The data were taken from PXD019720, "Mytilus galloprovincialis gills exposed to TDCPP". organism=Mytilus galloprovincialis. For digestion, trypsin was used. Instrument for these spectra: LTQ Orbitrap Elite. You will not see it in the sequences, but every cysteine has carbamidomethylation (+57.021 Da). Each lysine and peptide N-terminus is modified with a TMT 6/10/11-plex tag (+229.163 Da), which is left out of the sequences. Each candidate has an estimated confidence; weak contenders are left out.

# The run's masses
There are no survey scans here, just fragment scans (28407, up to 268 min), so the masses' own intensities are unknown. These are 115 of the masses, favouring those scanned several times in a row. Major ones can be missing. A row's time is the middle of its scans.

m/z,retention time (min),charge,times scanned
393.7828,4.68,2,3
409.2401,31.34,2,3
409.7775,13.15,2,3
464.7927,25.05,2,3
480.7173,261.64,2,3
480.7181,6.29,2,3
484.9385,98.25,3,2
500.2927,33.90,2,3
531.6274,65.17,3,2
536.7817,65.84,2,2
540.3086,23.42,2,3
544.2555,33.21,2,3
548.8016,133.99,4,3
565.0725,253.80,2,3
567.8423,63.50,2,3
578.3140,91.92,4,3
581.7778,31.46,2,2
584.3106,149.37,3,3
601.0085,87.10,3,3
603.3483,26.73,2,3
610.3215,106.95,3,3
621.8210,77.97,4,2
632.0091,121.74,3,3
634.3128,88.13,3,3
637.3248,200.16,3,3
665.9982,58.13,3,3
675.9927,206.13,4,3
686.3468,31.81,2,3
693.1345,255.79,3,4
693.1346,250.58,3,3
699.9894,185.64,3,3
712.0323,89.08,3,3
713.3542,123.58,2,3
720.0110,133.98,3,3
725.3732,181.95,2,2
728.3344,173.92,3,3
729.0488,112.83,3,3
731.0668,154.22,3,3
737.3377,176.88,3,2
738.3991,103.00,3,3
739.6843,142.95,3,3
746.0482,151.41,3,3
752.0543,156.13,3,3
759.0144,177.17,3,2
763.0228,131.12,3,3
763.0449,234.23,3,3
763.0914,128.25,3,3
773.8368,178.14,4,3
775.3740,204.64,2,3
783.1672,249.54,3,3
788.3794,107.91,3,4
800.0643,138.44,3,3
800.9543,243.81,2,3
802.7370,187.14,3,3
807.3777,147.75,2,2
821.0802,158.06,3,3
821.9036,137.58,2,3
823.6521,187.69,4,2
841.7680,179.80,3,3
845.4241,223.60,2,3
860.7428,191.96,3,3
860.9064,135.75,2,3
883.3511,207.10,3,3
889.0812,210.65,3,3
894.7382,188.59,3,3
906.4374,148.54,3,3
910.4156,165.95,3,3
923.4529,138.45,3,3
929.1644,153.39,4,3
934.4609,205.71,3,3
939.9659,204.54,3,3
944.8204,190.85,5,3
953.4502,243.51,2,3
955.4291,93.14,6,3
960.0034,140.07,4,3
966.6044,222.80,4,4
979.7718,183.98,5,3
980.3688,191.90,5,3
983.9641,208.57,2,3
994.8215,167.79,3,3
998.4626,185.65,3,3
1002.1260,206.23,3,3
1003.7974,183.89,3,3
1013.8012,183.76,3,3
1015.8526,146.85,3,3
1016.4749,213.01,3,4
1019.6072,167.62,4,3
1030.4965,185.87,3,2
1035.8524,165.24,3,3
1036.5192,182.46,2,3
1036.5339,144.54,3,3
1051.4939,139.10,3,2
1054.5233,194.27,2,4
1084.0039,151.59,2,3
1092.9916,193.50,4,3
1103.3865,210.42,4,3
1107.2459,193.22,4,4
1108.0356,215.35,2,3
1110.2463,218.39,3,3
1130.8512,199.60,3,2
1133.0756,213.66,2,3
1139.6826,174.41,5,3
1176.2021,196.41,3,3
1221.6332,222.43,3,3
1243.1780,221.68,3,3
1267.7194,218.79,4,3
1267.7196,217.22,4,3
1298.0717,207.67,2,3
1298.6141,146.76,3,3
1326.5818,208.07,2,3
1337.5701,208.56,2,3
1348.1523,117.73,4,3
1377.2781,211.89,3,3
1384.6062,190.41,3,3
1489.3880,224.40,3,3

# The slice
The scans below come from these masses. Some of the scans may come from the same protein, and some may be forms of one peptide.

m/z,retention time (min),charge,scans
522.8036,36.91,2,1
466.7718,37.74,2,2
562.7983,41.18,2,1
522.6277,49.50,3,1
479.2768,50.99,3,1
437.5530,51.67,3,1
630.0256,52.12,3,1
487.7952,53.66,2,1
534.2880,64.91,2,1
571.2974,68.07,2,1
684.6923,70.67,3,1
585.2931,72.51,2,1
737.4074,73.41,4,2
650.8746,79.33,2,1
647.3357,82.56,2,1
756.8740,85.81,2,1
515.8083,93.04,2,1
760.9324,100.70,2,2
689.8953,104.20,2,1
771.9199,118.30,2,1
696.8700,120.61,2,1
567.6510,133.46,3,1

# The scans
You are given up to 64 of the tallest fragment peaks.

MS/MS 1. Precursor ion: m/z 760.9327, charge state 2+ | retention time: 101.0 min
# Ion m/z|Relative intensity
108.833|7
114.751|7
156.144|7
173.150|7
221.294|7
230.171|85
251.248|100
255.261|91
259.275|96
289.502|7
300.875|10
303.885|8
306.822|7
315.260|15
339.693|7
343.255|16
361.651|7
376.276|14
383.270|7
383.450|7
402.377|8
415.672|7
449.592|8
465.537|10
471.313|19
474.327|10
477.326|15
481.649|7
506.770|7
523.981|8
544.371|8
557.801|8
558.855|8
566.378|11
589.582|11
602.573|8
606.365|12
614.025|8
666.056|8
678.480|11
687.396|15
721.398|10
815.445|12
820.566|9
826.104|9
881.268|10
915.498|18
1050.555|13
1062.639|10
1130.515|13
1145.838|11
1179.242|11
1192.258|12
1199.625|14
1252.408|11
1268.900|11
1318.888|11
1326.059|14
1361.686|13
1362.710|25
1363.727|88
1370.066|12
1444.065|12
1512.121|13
Best candidate: IQSELDETK
Confidence: strong, 90%
Source protein: Synaptobrevin homolog YKT6 (MGAL_10B088148, A0A8B6HCS6)
Fragment annotation: 376.276 [y1 +K] | 477.326 [y2 +T] | 606.365 [y3 +E] | 721.398 [y4 +D] | 1050.555 [y7 +SEL] | 343.255 [b1 +I] | 471.313 [b2 +Q] | 687.396 [b4 +SE] | 915.498 [b6 +LD] | 315.260 [a1] | 230.171 [tag ion]

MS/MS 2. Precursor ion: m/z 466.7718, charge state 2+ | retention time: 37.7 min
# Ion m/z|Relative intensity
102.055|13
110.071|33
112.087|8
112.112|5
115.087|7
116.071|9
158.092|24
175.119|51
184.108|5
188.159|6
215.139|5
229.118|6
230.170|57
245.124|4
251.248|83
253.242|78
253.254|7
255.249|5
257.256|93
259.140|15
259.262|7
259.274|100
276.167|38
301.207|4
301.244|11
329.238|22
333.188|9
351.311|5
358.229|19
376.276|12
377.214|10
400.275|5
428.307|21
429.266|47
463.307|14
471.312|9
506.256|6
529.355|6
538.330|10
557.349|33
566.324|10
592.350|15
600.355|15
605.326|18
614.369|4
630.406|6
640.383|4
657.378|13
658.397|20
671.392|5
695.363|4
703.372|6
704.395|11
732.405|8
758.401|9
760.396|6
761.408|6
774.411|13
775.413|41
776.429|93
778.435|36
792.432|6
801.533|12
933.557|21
Best candidate: GLAEASR
Confidence: strong, 90%
Source protein: Dynein axonemal heavy chain 7 (MGAL_10B016039, A0A8B6FCI2)
Fragment annotation: 175.119 [y1 +R] | 333.188 [y3 +AS] | 400.275 [b2 +GL] | 471.312 [b3 +A] | 600.355 [b4 +E] | 671.392 [b5 +A] | 158.092 [y1-NH3] | 245.124 [y2-NH3] | 102.055 [immonium E] | 112.087 [immonium R-NH3] | 230.170 [tag ion]

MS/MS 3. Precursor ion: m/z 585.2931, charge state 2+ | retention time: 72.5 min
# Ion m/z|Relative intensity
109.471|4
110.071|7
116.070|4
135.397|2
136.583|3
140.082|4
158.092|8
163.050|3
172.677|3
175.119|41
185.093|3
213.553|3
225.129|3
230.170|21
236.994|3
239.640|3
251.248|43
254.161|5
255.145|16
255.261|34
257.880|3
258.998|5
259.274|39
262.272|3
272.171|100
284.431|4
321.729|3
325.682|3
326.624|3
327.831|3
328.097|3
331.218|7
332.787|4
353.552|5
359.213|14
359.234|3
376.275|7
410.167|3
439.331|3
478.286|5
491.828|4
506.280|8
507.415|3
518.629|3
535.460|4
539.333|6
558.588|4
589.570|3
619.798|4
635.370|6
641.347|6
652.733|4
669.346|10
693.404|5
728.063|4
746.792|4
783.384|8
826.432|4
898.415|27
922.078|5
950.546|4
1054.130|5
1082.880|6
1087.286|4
Best candidate: EFYNDPR
Confidence: moderate, 75%
Source protein: Uncharacterized protein (MGAL_10B000006, A0A8B6E8L3), if the peptide is right
Fragment annotation: 175.119 [y1 +R] | 272.171 [y2 +P] | 359.213 [b1 +E] | 506.280 [b2 +F] | 669.346 [b3 +Y] | 783.384 [b4 +N] | 898.415 [b5 +D] | 158.092 [y1-NH3] | 254.161 [y2-H2O] | 255.145 [y2-NH3] | 331.218 [a1] | 478.286 [a2] | 641.347 [a3] | 230.170 [tag ion]

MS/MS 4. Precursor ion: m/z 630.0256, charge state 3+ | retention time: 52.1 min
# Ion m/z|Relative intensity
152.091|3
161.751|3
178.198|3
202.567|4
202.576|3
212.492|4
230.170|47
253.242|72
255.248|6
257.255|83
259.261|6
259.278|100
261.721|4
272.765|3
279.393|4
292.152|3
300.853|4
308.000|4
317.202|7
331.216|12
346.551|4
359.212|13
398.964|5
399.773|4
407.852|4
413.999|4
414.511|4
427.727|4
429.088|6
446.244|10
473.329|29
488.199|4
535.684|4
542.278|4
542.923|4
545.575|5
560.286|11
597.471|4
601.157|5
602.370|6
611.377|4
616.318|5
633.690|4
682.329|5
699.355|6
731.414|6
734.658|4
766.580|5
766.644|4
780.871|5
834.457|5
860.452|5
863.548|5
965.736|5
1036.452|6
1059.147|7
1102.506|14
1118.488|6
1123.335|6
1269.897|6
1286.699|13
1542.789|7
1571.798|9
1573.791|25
Best candidate: ESPQKEEEPK
Confidence: strong, 90%
Source protein: Heterogeneous nuclear ribonucleoprotein U-like protein 1 (MGAL_10B089237, A0A8B6GMB0)
Fragment annotation: 473.329 [y2 +PK] | 602.370 [y3 +E] | 731.414 [y4 +E] | 860.452 [y5 +E] | 359.212 [b1 +E] | 446.244 [b2 +S] | 1286.699 [b7] | 331.216 [a1] | 230.170 [tag ion]

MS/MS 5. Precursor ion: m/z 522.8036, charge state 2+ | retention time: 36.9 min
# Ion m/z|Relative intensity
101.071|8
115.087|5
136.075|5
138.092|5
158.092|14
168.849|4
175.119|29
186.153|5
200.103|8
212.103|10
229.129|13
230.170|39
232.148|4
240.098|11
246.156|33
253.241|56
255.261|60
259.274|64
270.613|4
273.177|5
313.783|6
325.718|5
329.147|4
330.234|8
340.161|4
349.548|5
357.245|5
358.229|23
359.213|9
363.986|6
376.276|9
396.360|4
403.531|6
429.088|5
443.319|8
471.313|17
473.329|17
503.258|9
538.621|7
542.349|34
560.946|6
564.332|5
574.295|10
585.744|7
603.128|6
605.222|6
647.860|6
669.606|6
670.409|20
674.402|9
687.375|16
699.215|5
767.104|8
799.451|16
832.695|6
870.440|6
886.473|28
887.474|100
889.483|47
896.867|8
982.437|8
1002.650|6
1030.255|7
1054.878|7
Best candidate: QLAQEAR
Confidence: very strong, 99%
Source protein: SNW domain-containing protein 1 (MGAL_10B070235, A0A8B6E4Q0)
Fragment annotation: 175.119 [y1 +R] | 246.156 [y2 +A] | 503.258 [y4 +QE] | 574.295 [y5 +A] | 687.375 [y6 +L] | 358.229 [b1 +Q] | 471.313 [b2 +L] | 542.349 [b3 +A] | 670.409 [b4 +Q] | 799.451 [b5 +E] | 158.092 [y1-NH3] | 229.129 [y2-NH3] | 330.234 [a1] | 443.319 [a2] | 329.147 [int AQE] | 101.071 [immonium Q] | 230.170 [tag ion]

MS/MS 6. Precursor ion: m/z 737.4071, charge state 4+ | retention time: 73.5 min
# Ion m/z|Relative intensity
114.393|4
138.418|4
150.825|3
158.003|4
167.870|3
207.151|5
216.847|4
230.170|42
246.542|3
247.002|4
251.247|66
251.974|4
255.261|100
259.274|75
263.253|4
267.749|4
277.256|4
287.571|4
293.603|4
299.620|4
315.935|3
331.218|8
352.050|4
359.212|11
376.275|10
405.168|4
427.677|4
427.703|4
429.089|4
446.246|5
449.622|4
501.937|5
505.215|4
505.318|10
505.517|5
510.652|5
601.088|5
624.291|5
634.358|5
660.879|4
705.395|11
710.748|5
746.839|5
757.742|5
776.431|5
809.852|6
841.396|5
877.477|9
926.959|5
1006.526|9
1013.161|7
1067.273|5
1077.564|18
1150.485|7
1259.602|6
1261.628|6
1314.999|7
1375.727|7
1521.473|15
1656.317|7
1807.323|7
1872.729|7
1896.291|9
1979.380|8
Best candidate: ESPQKEEEPKAETAAEEK
Confidence: very strong, 99%
Source protein: Heterogeneous nuclear ribonucleoprotein U-like protein 1 (MGAL_10B089237, A0A8B6GMB0)
Fragment annotation: 376.275 [y1 +K] | 505.318 [y2 +E] | 634.358 [y3 +E] | 705.395 [y4 +A] | 776.431 [y5 +A] | 877.477 [y6 +T] | 1006.526 [y7 +E] | 1077.564 [y8 +A] | 359.212 [b1 +E] | 446.246 [b2 +S] | 331.218 [a1] | 230.170 [tag ion]

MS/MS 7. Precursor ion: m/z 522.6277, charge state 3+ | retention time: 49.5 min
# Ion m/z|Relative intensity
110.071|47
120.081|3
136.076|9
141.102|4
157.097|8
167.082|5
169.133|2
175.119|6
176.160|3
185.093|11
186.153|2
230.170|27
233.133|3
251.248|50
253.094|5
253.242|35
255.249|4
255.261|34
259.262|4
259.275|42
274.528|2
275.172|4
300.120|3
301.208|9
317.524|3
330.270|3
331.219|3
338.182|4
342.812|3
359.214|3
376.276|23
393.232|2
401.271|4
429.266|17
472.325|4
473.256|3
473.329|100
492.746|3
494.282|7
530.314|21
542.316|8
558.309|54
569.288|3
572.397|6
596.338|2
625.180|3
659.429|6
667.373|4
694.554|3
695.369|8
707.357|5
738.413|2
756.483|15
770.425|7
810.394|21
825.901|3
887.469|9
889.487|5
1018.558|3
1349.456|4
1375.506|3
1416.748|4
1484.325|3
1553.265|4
Best candidate: AQEHDPSVPK
Confidence: very strong, 99%
Source protein: Uncharacterized protein (MGAL_10B020840, A0A8B6FGP2)
Fragment annotation: 376.276 [y1 +K] | 473.329 [y2 +P] | 572.397 [y3 +V] | 659.429 [y4 +S] | 756.483 [y5 +P] | 301.208 [b1 +A] | 429.266 [b2 +Q] | 558.309 [b3 +E] | 695.369 [b4 +H] | 810.394 [b5 +D] | 401.271 [a2] | 530.314 [a3] | 667.373 [a4] | 157.097 [int PS-CO] | 167.082 [int PS-H2O] | 185.093 [int PS] | 253.094 [int HD] | 300.120 [int DPS] | 110.071 [immonium H] | 230.170 [tag ion]

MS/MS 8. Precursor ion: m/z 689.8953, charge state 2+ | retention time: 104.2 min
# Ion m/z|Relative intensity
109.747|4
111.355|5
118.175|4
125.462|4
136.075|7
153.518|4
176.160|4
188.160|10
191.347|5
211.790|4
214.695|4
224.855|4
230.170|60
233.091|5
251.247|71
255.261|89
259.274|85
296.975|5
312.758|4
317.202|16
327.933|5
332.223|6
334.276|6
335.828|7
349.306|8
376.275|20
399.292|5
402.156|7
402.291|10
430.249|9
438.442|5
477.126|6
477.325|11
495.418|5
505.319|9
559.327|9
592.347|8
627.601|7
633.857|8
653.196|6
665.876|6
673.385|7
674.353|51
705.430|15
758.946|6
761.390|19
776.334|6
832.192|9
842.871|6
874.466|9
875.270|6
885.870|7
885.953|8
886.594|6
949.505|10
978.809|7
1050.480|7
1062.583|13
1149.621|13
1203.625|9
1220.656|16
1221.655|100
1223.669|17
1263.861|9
Best candidate: SIEDSLEK
Confidence: very strong, 99%
Source protein: Myosin VI (MGAL_10B023042, A0A8B6H0Z6)
Fragment annotation: 376.275 [y1 +K] | 505.319 [y2 +E] | 705.430 [y4 +SL] | 949.505 [y6 +ED] | 1062.583 [y7 +I] | 317.202 [b1 +S] | 559.327 [b3 +IE] | 674.353 [b4 +D] | 761.390 [b5 +S] | 874.466 [b6 +L] | 402.291 [a2] | 230.170 [tag ion]

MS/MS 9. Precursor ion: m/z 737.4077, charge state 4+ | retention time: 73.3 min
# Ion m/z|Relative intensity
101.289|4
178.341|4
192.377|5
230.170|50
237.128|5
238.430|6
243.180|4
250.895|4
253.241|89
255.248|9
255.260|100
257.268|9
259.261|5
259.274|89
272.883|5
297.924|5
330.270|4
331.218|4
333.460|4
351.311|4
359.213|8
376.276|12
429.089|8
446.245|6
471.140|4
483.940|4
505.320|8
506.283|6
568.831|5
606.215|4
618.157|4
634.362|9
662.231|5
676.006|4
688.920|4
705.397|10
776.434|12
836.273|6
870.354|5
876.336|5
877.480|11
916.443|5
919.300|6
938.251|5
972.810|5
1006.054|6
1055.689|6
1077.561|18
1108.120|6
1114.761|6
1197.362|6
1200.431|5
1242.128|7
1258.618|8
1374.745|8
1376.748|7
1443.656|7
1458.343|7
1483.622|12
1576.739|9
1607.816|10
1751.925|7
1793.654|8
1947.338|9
The same precursor as scan 6 and at about the same time. Recurring here: scan 6's b2, y1, y2, y3, y4, y5, y6 and y8.
Best candidate: ESPQKEEEPKAETAAEEK
Confidence: strong, 90%
Source protein: Heterogeneous nuclear ribonucleoprotein U-like protein 1 (MGAL_10B089237, A0A8B6GMB0)
Fragment annotation: 376.276 [y1 +K] | 505.320 [y2 +E] | 634.362 [y3 +E] | 705.397 [y4 +A] | 776.434 [y5 +A] | 877.480 [y6 +T] | 1077.561 [y8 +AE] | 359.213 [b1 +E] | 446.245 [b2 +S] | 331.218 [a1] | 230.170 [tag ion]

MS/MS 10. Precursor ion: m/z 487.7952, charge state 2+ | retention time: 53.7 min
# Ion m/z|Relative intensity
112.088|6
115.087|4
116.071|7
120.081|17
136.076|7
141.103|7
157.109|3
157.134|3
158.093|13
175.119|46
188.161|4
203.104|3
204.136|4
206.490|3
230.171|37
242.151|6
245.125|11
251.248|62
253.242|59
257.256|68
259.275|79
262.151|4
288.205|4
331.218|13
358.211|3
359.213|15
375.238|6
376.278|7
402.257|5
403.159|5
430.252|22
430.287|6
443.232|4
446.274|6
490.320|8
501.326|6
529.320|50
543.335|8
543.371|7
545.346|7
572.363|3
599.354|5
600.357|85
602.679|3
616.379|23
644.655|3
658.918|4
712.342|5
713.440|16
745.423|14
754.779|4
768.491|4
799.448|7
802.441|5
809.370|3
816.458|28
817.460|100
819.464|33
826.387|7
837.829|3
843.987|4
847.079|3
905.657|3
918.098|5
Best candidate: EAVAISR
Confidence: very strong, 99%
Source protein: Isoleucine--tRNA ligase, cytoplasmic (MGAL_10B019699, A0A8B6DZ60)
Fragment annotation: 175.119 [y1 +R] | 262.151 [y2 +S] | 375.238 [y3 +I] | 446.274 [y4 +A] | 545.346 [y5 +V] | 616.379 [y6 +A] | 359.213 [b1 +E] | 430.252 [b2 +A] | 529.320 [b3 +V] | 600.357 [b4 +A] | 713.440 [b5 +I] | 157.109 [y1-H2O] | 158.093 [y1-NH3] | 245.125 [y2-NH3] | 358.211 [y3-NH3] | 599.354 [y6-NH3] | 331.218 [a1] | 402.257 [a2] | 501.326 [a3] | 572.363 [a4] | 242.151 [int AVA] | 112.088 [immonium R-NH3] | 230.171 [tag ion]

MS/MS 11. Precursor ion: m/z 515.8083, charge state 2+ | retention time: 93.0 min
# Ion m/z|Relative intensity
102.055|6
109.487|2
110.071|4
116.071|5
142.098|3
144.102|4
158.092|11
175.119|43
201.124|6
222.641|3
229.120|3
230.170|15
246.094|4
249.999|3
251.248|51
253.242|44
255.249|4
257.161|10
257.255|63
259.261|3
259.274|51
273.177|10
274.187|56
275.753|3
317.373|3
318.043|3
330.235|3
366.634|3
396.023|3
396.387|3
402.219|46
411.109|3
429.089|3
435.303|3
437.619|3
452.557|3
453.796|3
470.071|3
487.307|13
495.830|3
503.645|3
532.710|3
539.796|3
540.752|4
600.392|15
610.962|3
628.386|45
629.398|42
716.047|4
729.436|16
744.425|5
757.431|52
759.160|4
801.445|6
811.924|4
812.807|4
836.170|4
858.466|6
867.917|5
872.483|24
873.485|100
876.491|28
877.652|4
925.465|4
Best candidate: GDLIEVR
Confidence: strong, 85%
Source protein: 60S acidic ribosomal protein P0 (p0, B6ZCB2)
Fragment annotation: 175.119 [y1 +R] | 274.187 [y2 +V] | 629.398 [y5 +LIE] | 744.425 [y6 +D] | 402.219 [b2 +GD] | 628.386 [b4 +LI] | 757.431 [b5 +E] | 158.092 [y1-NH3] | 257.161 [y2-NH3] | 487.307 [a3] | 600.392 [a4] | 729.436 [a5] | 102.055 [immonium E] | 230.170 [tag ion]

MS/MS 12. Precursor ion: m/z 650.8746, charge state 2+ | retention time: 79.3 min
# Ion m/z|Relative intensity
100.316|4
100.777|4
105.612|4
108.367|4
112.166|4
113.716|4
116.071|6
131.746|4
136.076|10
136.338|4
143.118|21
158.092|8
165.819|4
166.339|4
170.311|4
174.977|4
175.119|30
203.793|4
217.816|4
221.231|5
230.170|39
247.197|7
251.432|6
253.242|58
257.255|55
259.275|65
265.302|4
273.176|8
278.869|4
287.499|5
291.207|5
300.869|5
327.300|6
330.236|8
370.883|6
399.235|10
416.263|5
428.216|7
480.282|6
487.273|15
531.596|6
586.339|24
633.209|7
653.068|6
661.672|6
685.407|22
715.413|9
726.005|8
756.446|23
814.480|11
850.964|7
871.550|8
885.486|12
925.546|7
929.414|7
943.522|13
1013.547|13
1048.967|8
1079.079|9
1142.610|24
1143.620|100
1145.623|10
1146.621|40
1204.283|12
Best candidate: QEVVAEQLR
Confidence: very strong, 99%
Source protein: HECT-type E3 ubiquitin transferase (MGAL_10B066880, A0A8B6G1D3)
Fragment annotation: 175.119 [y1 +R] | 416.263 [y3 +QL] | 715.413 [y6 +VAE] | 814.480 [y7 +V] | 943.522 [y8 +E] | 487.273 [b2 +QE] | 586.339 [b3 +V] | 685.407 [b4 +V] | 756.446 [b5 +A] | 885.486 [b6 +E] | 1013.547 [b7 +Q] | 158.092 [y1-NH3] | 399.235 [y3-NH3] | 330.236 [a1] | 428.216 [int VAEQ] | 230.170 [tag ion]

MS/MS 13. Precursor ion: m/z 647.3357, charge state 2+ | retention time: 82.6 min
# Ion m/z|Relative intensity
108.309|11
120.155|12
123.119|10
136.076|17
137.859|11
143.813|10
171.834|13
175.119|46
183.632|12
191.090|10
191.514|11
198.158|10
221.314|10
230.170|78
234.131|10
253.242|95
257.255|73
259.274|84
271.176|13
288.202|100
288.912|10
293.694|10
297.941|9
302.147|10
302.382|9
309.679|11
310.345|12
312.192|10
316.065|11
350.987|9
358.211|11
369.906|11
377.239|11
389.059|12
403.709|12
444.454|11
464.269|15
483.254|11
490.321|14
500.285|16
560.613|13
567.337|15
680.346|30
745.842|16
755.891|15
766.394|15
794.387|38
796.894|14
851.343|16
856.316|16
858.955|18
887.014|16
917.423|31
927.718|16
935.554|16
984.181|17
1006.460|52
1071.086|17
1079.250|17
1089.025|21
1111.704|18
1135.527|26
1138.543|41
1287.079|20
Best candidate: FSESNPDLR
Confidence: very strong, 99%
Source protein: Uncharacterized protein (MGAL_10B020840, A0A8B6FGP2)
Fragment annotation: 175.119 [y1 +R] | 288.202 [y2 +L] | 500.285 [y4 +PD] | 917.423 [y8] | 377.239 [b1 +F] | 464.269 [b2 +S] | 680.346 [b4 +ES] | 794.387 [b5 +N] | 1006.460 [b7 +PD] | 271.176 [y2-NH3] | 483.254 [y4-NH3] | 766.394 [a5] | 230.170 [tag ion]

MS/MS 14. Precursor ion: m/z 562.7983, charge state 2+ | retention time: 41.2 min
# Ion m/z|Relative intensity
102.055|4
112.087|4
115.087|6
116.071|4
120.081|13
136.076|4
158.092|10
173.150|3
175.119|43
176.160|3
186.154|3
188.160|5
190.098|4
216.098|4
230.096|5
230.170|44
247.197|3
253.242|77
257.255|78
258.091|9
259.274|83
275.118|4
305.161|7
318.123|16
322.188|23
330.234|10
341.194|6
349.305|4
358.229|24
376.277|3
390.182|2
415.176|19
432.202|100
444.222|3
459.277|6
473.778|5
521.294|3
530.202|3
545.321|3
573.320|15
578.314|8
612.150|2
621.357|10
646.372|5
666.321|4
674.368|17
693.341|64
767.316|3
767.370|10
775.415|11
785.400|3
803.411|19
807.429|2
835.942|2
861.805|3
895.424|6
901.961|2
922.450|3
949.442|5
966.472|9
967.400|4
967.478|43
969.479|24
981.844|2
Best candidate: QTNTEFR
Confidence: very strong, 98%
Source protein: Dynein heavy chain, axonemal (MGAL_10B063052, A0A8B6HBF9)
Fragment annotation: 175.119 [y1 +R] | 322.188 [y2 +F] | 666.321 [y5 +NTE] | 767.370 [y6 +T] | 358.229 [b1 +Q] | 459.277 [b2 +T] | 573.320 [b3 +N] | 674.368 [b4 +T] | 803.411 [b5 +E] | 158.092 [y1-NH3] | 305.161 [y2-NH3] | 785.400 [b5-H2O] | 330.234 [a1] | 545.321 [a3] | 646.372 [a4] | 775.415 [a5] | 102.055 [immonium E] | 112.087 [immonium R-NH3] | 120.081 [immonium F] | 230.170 [tag ion]

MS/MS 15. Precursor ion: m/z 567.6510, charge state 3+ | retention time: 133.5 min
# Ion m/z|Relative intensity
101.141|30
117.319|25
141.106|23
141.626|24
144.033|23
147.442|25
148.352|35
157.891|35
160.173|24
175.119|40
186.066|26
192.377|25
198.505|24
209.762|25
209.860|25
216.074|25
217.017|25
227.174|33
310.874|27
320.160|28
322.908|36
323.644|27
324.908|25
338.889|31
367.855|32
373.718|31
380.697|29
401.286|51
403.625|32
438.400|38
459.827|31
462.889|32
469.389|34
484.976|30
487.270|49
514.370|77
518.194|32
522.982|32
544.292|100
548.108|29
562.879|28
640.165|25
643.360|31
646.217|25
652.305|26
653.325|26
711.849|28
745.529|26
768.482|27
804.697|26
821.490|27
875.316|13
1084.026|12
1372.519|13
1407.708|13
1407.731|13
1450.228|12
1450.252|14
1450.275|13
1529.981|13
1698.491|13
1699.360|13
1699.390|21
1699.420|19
Best candidate: EQGVTDNDVLLLR
Confidence: very strong, 99%
Source protein: Talin (MGAL_10B081162, A0A8B6F0P5)
Fragment annotation: 175.119 [y1 +R] | 401.286 [y3 +LL] | 514.370 [y4 +L] | 487.270 [b2 +EQ] | 544.292 [b3 +G] | 643.360 [b4 +V]

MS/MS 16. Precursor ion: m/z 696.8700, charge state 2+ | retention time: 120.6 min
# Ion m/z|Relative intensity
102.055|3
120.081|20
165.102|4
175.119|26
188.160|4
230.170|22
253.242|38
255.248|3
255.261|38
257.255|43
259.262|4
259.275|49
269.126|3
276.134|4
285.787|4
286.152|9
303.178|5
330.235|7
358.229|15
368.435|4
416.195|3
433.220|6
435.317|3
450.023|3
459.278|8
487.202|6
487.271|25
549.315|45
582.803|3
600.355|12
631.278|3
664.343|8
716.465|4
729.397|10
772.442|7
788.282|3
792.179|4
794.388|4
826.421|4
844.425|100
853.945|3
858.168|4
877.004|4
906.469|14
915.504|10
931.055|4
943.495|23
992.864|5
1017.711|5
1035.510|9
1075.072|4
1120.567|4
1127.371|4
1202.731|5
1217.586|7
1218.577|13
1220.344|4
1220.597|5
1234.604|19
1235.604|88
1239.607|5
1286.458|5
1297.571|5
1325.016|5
Best candidate: QEIEDVFQR
Confidence: very strong, 99%
Source protein: Splicing factor, arginine/serine-rich 3 (MGAL_10B064556, A0A8B6HGF0)
Fragment annotation: 175.119 [y1 +R] | 303.178 [y2 +Q] | 549.315 [y4 +VF] | 664.343 [y5 +D] | 906.469 [y7 +IE] | 1035.510 [y8 +E] | 358.229 [b1 +Q] | 487.271 [b2 +E] | 600.355 [b3 +I] | 729.397 [b4 +E] | 844.425 [b5 +D] | 943.495 [b6 +V] | 286.152 [y2-NH3] | 433.220 [y3-NH3] | 826.421 [b5-H2O] | 330.235 [a1] | 459.278 [a2] | 915.504 [a6] | 276.134 [int FQ] | 487.202 [int EIED] | 102.055 [immonium E] | 120.081 [immonium F] | 230.170 [tag ion]

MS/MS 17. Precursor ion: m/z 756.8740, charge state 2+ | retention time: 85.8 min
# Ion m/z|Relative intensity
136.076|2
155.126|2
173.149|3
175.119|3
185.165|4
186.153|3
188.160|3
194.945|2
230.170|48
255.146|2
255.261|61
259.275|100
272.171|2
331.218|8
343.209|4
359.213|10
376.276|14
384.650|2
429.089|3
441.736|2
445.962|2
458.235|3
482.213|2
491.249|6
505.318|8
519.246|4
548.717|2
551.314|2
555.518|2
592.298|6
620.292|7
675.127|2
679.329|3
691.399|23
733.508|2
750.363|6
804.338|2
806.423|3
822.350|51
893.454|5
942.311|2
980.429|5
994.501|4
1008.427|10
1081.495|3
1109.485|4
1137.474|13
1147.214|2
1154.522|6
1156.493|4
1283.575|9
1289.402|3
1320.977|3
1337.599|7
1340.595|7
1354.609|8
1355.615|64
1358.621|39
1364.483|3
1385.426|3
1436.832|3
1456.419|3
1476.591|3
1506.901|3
Best candidate: ECTSDWEK
Confidence: very strong, 99%
Source protein: Short-chain collagen C4-like (MGAL_10B064882, A0A8B6DAM8)
Fragment annotation: 376.276 [y1 +K] | 505.318 [y2 +E] | 691.399 [y3 +W] | 806.423 [y4 +D] | 893.454 [y5 +S] | 994.501 [y6 +T] | 1154.522 [y7 +C] | 359.213 [b1 +E] | 519.246 [b2 +C] | 620.292 [b3 +T] | 822.350 [b5 +SD] | 1008.427 [b6 +W] | 1137.474 [b7 +E] | 804.338 [b5-H2O] | 331.218 [a1] | 491.249 [a2] | 592.298 [a3] | 980.429 [a6] | 230.170 [tag ion]

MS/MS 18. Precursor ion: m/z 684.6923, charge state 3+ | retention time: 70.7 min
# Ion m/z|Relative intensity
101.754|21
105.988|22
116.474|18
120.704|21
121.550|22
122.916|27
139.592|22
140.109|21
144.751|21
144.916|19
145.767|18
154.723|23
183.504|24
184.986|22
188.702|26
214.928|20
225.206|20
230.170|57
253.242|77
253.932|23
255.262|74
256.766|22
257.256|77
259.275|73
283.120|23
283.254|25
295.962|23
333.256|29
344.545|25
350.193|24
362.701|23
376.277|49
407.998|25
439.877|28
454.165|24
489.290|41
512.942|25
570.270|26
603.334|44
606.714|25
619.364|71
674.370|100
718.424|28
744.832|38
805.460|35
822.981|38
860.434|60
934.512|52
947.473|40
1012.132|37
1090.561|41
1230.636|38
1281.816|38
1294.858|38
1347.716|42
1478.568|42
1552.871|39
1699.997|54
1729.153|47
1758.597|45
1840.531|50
Best candidate: TSANAADSATQSVNEK
Confidence: very strong, 99%
Source protein: Uncharacterized protein (MGAL_10B082197, A0A8B6H5M0)
Fragment annotation: 376.277 [y1 +K] | 619.364 [y3 +NE] | 805.460 [y5 +SV] | 489.290 [b3 +TSA] | 603.334 [b4 +N] | 674.370 [b5 +A] | 860.434 [b7 +AD] | 947.473 [b8 +S] | 230.170 [tag ion]

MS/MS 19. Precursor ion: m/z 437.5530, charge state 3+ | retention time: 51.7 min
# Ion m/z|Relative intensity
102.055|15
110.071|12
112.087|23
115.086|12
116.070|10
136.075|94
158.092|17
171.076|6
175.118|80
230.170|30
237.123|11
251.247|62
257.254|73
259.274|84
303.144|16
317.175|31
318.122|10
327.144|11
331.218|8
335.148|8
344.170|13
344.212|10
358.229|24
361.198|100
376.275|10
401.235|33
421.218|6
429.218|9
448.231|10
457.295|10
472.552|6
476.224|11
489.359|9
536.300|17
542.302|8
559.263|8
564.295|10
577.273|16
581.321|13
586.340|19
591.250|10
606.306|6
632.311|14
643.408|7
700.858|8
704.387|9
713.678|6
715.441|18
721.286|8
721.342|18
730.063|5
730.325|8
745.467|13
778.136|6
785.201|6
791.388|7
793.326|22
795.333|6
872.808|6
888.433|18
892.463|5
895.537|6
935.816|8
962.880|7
Best candidate: GGGYRDDWR
Confidence: very strong, 98%
Source protein: Splicing factor, arginine/serine-rich 3 (MGAL_10B064556, A0A8B6HGF0)
Fragment annotation: 175.118 [y1 +R] | 361.198 [y2 +W] | 476.224 [y3 +D] | 591.250 [y4 +D] | 344.212 [b2 +GG] | 401.235 [b3 +G] | 564.295 [b4 +Y] | 158.092 [y1-NH3] | 344.170 [y2-NH3] | 730.325 [y5-NH3] | 536.300 [a4] | 112.087 [immonium R-NH3] | 136.075 [immonium Y] | 230.170 [tag ion]

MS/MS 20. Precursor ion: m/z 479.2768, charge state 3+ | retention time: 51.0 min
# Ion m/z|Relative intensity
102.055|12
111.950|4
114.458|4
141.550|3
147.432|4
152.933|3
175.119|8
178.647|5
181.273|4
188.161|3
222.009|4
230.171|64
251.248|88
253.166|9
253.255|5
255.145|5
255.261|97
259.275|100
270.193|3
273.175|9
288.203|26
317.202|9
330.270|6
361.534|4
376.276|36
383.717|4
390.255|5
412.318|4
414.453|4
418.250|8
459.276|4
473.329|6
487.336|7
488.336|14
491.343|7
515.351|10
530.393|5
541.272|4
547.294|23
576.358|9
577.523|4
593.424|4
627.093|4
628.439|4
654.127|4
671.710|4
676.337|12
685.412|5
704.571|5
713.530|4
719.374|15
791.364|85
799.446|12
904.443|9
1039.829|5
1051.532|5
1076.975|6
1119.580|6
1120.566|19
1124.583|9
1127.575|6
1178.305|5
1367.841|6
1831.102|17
Best candidate: STEEDLRK
Confidence: strong, 95%
Source protein: TAR DNA-binding protein 43 (MGAL_10B069397, A0A8B6E5C5)
Fragment annotation: 376.276 [y1 +K] | 317.202 [b1 +S] | 418.250 [b2 +T] | 547.294 [b3 +E] | 676.337 [b4 +E] | 791.364 [b5 +D] | 904.443 [b6 +L] | 515.351 [y2-NH3] | 628.439 [y3-NH3] | 390.255 [a2] | 102.055 [immonium E] | 230.171 [tag ion]

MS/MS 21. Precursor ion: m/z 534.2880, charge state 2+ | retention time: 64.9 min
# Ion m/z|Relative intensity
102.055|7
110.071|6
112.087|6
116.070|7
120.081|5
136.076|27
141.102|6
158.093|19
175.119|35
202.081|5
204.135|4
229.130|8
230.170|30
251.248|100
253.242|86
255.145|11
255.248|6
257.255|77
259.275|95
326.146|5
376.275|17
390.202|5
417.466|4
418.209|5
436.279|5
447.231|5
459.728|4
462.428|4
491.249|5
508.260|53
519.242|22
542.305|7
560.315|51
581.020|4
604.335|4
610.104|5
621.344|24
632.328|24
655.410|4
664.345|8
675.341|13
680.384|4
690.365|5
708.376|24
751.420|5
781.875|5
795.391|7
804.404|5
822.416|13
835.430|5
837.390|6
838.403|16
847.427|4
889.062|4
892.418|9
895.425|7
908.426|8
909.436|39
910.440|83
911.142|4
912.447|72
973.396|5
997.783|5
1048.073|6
Best candidate: YDLSNAR
Confidence: very strong, 99%
Source protein: Uncharacterized protein (MGAL_10B054684, A0A8B6EFY2)
Fragment annotation: 175.119 [y1 +R] | 447.231 [y4 +SNA] | 560.315 [y5 +L] | 675.341 [y6 +D] | 508.260 [b2 +YD] | 621.344 [b3 +L] | 708.376 [b4 +S] | 822.416 [b5 +N] | 158.093 [y1-NH3] | 229.130 [y2-NH3] | 542.305 [y5-H2O] | 690.365 [b4-H2O] | 804.404 [b5-H2O] | 680.384 [a4] | 112.087 [immonium R-NH3] | 136.076 [immonium Y] | 230.170 [tag ion]

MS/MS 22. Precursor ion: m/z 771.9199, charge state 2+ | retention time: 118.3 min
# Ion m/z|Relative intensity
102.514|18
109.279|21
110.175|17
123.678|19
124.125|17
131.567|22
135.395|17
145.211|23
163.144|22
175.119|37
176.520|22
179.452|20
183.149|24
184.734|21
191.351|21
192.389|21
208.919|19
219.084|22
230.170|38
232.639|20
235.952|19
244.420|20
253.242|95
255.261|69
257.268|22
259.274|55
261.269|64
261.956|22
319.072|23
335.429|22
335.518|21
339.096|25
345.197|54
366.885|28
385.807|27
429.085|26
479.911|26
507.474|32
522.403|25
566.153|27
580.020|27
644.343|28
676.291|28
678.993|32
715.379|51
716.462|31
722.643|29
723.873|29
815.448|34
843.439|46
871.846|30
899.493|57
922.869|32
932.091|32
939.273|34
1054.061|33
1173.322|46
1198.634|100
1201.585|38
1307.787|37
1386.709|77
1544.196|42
Best candidate: DIADAQPLISDR
Confidence: strong, 90%
Source protein: ubiquitinyl hydrolase 1 (MGAL_10B029267, A0A8B6GNA6)
Fragment annotation: 175.119 [y1 +R] | 899.493 [y8] | 1198.634 [y11 +IAD] | 345.197 [b1 +D] | 644.343 [b4 +IAD] | 715.379 [b5 +A] | 843.439 [b6 +Q] | 815.448 [a6] | 230.170 [tag ion]

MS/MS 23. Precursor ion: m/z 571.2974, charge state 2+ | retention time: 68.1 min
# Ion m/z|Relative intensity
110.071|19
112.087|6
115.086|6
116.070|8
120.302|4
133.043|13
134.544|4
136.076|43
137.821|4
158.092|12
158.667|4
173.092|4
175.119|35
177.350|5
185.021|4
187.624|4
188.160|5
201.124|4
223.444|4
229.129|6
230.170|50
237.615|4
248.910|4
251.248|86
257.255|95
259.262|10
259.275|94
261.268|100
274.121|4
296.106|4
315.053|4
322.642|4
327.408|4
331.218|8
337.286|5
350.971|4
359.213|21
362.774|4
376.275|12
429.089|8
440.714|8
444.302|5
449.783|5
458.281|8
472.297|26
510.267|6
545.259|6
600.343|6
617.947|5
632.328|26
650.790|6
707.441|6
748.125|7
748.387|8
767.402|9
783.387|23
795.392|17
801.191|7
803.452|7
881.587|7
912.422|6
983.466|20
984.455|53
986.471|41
Best candidate: ELCYTAR
Confidence: strong, 90%
Source protein: Delta(3,5)-Delta(2,4)-dienoyl-CoA isomerase, mitochondrial (MGAL_10B055141, A0A8B6EPU1)
Fragment annotation: 175.119 [y1 +R] | 510.267 [y4 +YTA] | 783.387 [y6 +LC] | 359.213 [b1 +E] | 472.297 [b2 +L] | 632.328 [b3 +C] | 795.392 [b4 +Y] | 158.092 [y1-NH3] | 229.129 [y2-NH3] | 331.218 [a1] | 444.302 [a2] | 112.087 [immonium R-NH3] | 133.043 [immonium C(cam)] | 136.076 [immonium Y] | 230.170 [tag ion]

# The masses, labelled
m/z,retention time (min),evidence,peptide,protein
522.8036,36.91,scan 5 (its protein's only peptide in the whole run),QLAQEAR,SNW domain-containing protein 1 (A0A8B6E4Q0) (rests on one peptide)
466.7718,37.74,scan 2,GLAEASR,Dynein axonemal heavy chain 7 (A0A8B6FCI2)
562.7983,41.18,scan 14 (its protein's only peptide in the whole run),QTNTEFR,"Dynein heavy chain, axonemal (A0A8B6HBF9) (rests on one peptide)"
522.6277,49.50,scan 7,AQEHDPSVPK,Uncharacterized protein (A0A8B6FGP2)
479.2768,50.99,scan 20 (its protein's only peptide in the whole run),STEEDLRK,TAR DNA-binding protein 43 (A0A8B6E5C5) (rests on one peptide)
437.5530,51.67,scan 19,GGGYRDDWR,"Splicing factor, arginine/serine-rich 3 (A0A8B6HGF0)"
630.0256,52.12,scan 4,ESPQKEEEPK,Heterogeneous nuclear ribonucleoprotein U-like protein 1 (A0A8B6GMB0)
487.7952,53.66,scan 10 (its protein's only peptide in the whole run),EAVAISR,"Isoleucine--tRNA ligase, cytoplasmic (A0A8B6DZ60) (rests on one peptide)"
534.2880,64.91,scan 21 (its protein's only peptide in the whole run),YDLSNAR,Uncharacterized protein (A0A8B6EFY2) (rests on one peptide)
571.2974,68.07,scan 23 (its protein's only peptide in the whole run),ELCYTAR,"Delta(3,5)-Delta(2,4)-dienoyl-CoA isomerase, mitochondrial (A0A8B6EPU1) (rests on one peptide)"
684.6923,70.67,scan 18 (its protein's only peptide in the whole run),TSANAADSATQSVNEK,Uncharacterized protein (A0A8B6H5M0) (rests on one peptide)
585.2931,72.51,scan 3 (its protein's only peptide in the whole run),EFYNDPR (uncertain),"Uncharacterized protein (A0A8B6E8L3), if the peptide is right (rests on one peptide)"
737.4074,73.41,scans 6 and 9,ESPQKEEEPKAETAAEEK,Heterogeneous nuclear ribonucleoprotein U-like protein 1 (A0A8B6GMB0)
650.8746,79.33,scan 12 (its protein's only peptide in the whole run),QEVVAEQLR,HECT-type E3 ubiquitin transferase (A0A8B6G1D3) (rests on one peptide)
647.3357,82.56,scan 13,FSESNPDLR,Uncharacterized protein (A0A8B6FGP2)
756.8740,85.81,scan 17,ECTSDWEK,Short-chain collagen C4-like (A0A8B6DAM8)
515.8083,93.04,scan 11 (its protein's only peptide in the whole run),GDLIEVR,60S acidic ribosomal protein P0 (B6ZCB2) (rests on one peptide)
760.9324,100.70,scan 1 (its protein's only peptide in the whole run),IQSELDETK,Synaptobrevin homolog YKT6 (A0A8B6HCS6) (rests on one peptide)
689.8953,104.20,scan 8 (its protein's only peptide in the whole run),SIEDSLEK,Myosin VI (A0A8B6H0Z6) (rests on one peptide)
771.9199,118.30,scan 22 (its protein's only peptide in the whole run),DIADAQPLISDR,ubiquitinyl hydrolase 1 (A0A8B6GNA6) (rests on one peptide)
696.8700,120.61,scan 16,QEIEDVFQR,"Splicing factor, arginine/serine-rich 3 (A0A8B6HGF0)"
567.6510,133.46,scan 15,EQGVTDNDVLLLR,Talin (A0A8B6F0P5)

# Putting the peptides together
- Scans 4, 6 and 9: 2 peptides of Heterogeneous nuclear ribonucleoprotein U-like protein 1 (MGAL_10B089237, A0A8B6GMB0). These scans cover residues 115-132 of its 823 residues.
- Scans 7 and 13: 2 peptides of Uncharacterized protein (MGAL_10B020840, A0A8B6FGP2). These scans cover residues 9-18 and 791-799 of its 820 residues.
- Scans 16 and 19: 2 peptides of Splicing factor, arginine/serine-rich 3 (MGAL_10B064556, A0A8B6HGF0). These scans cover residues 127-135 and 199-207 of its 270 residues.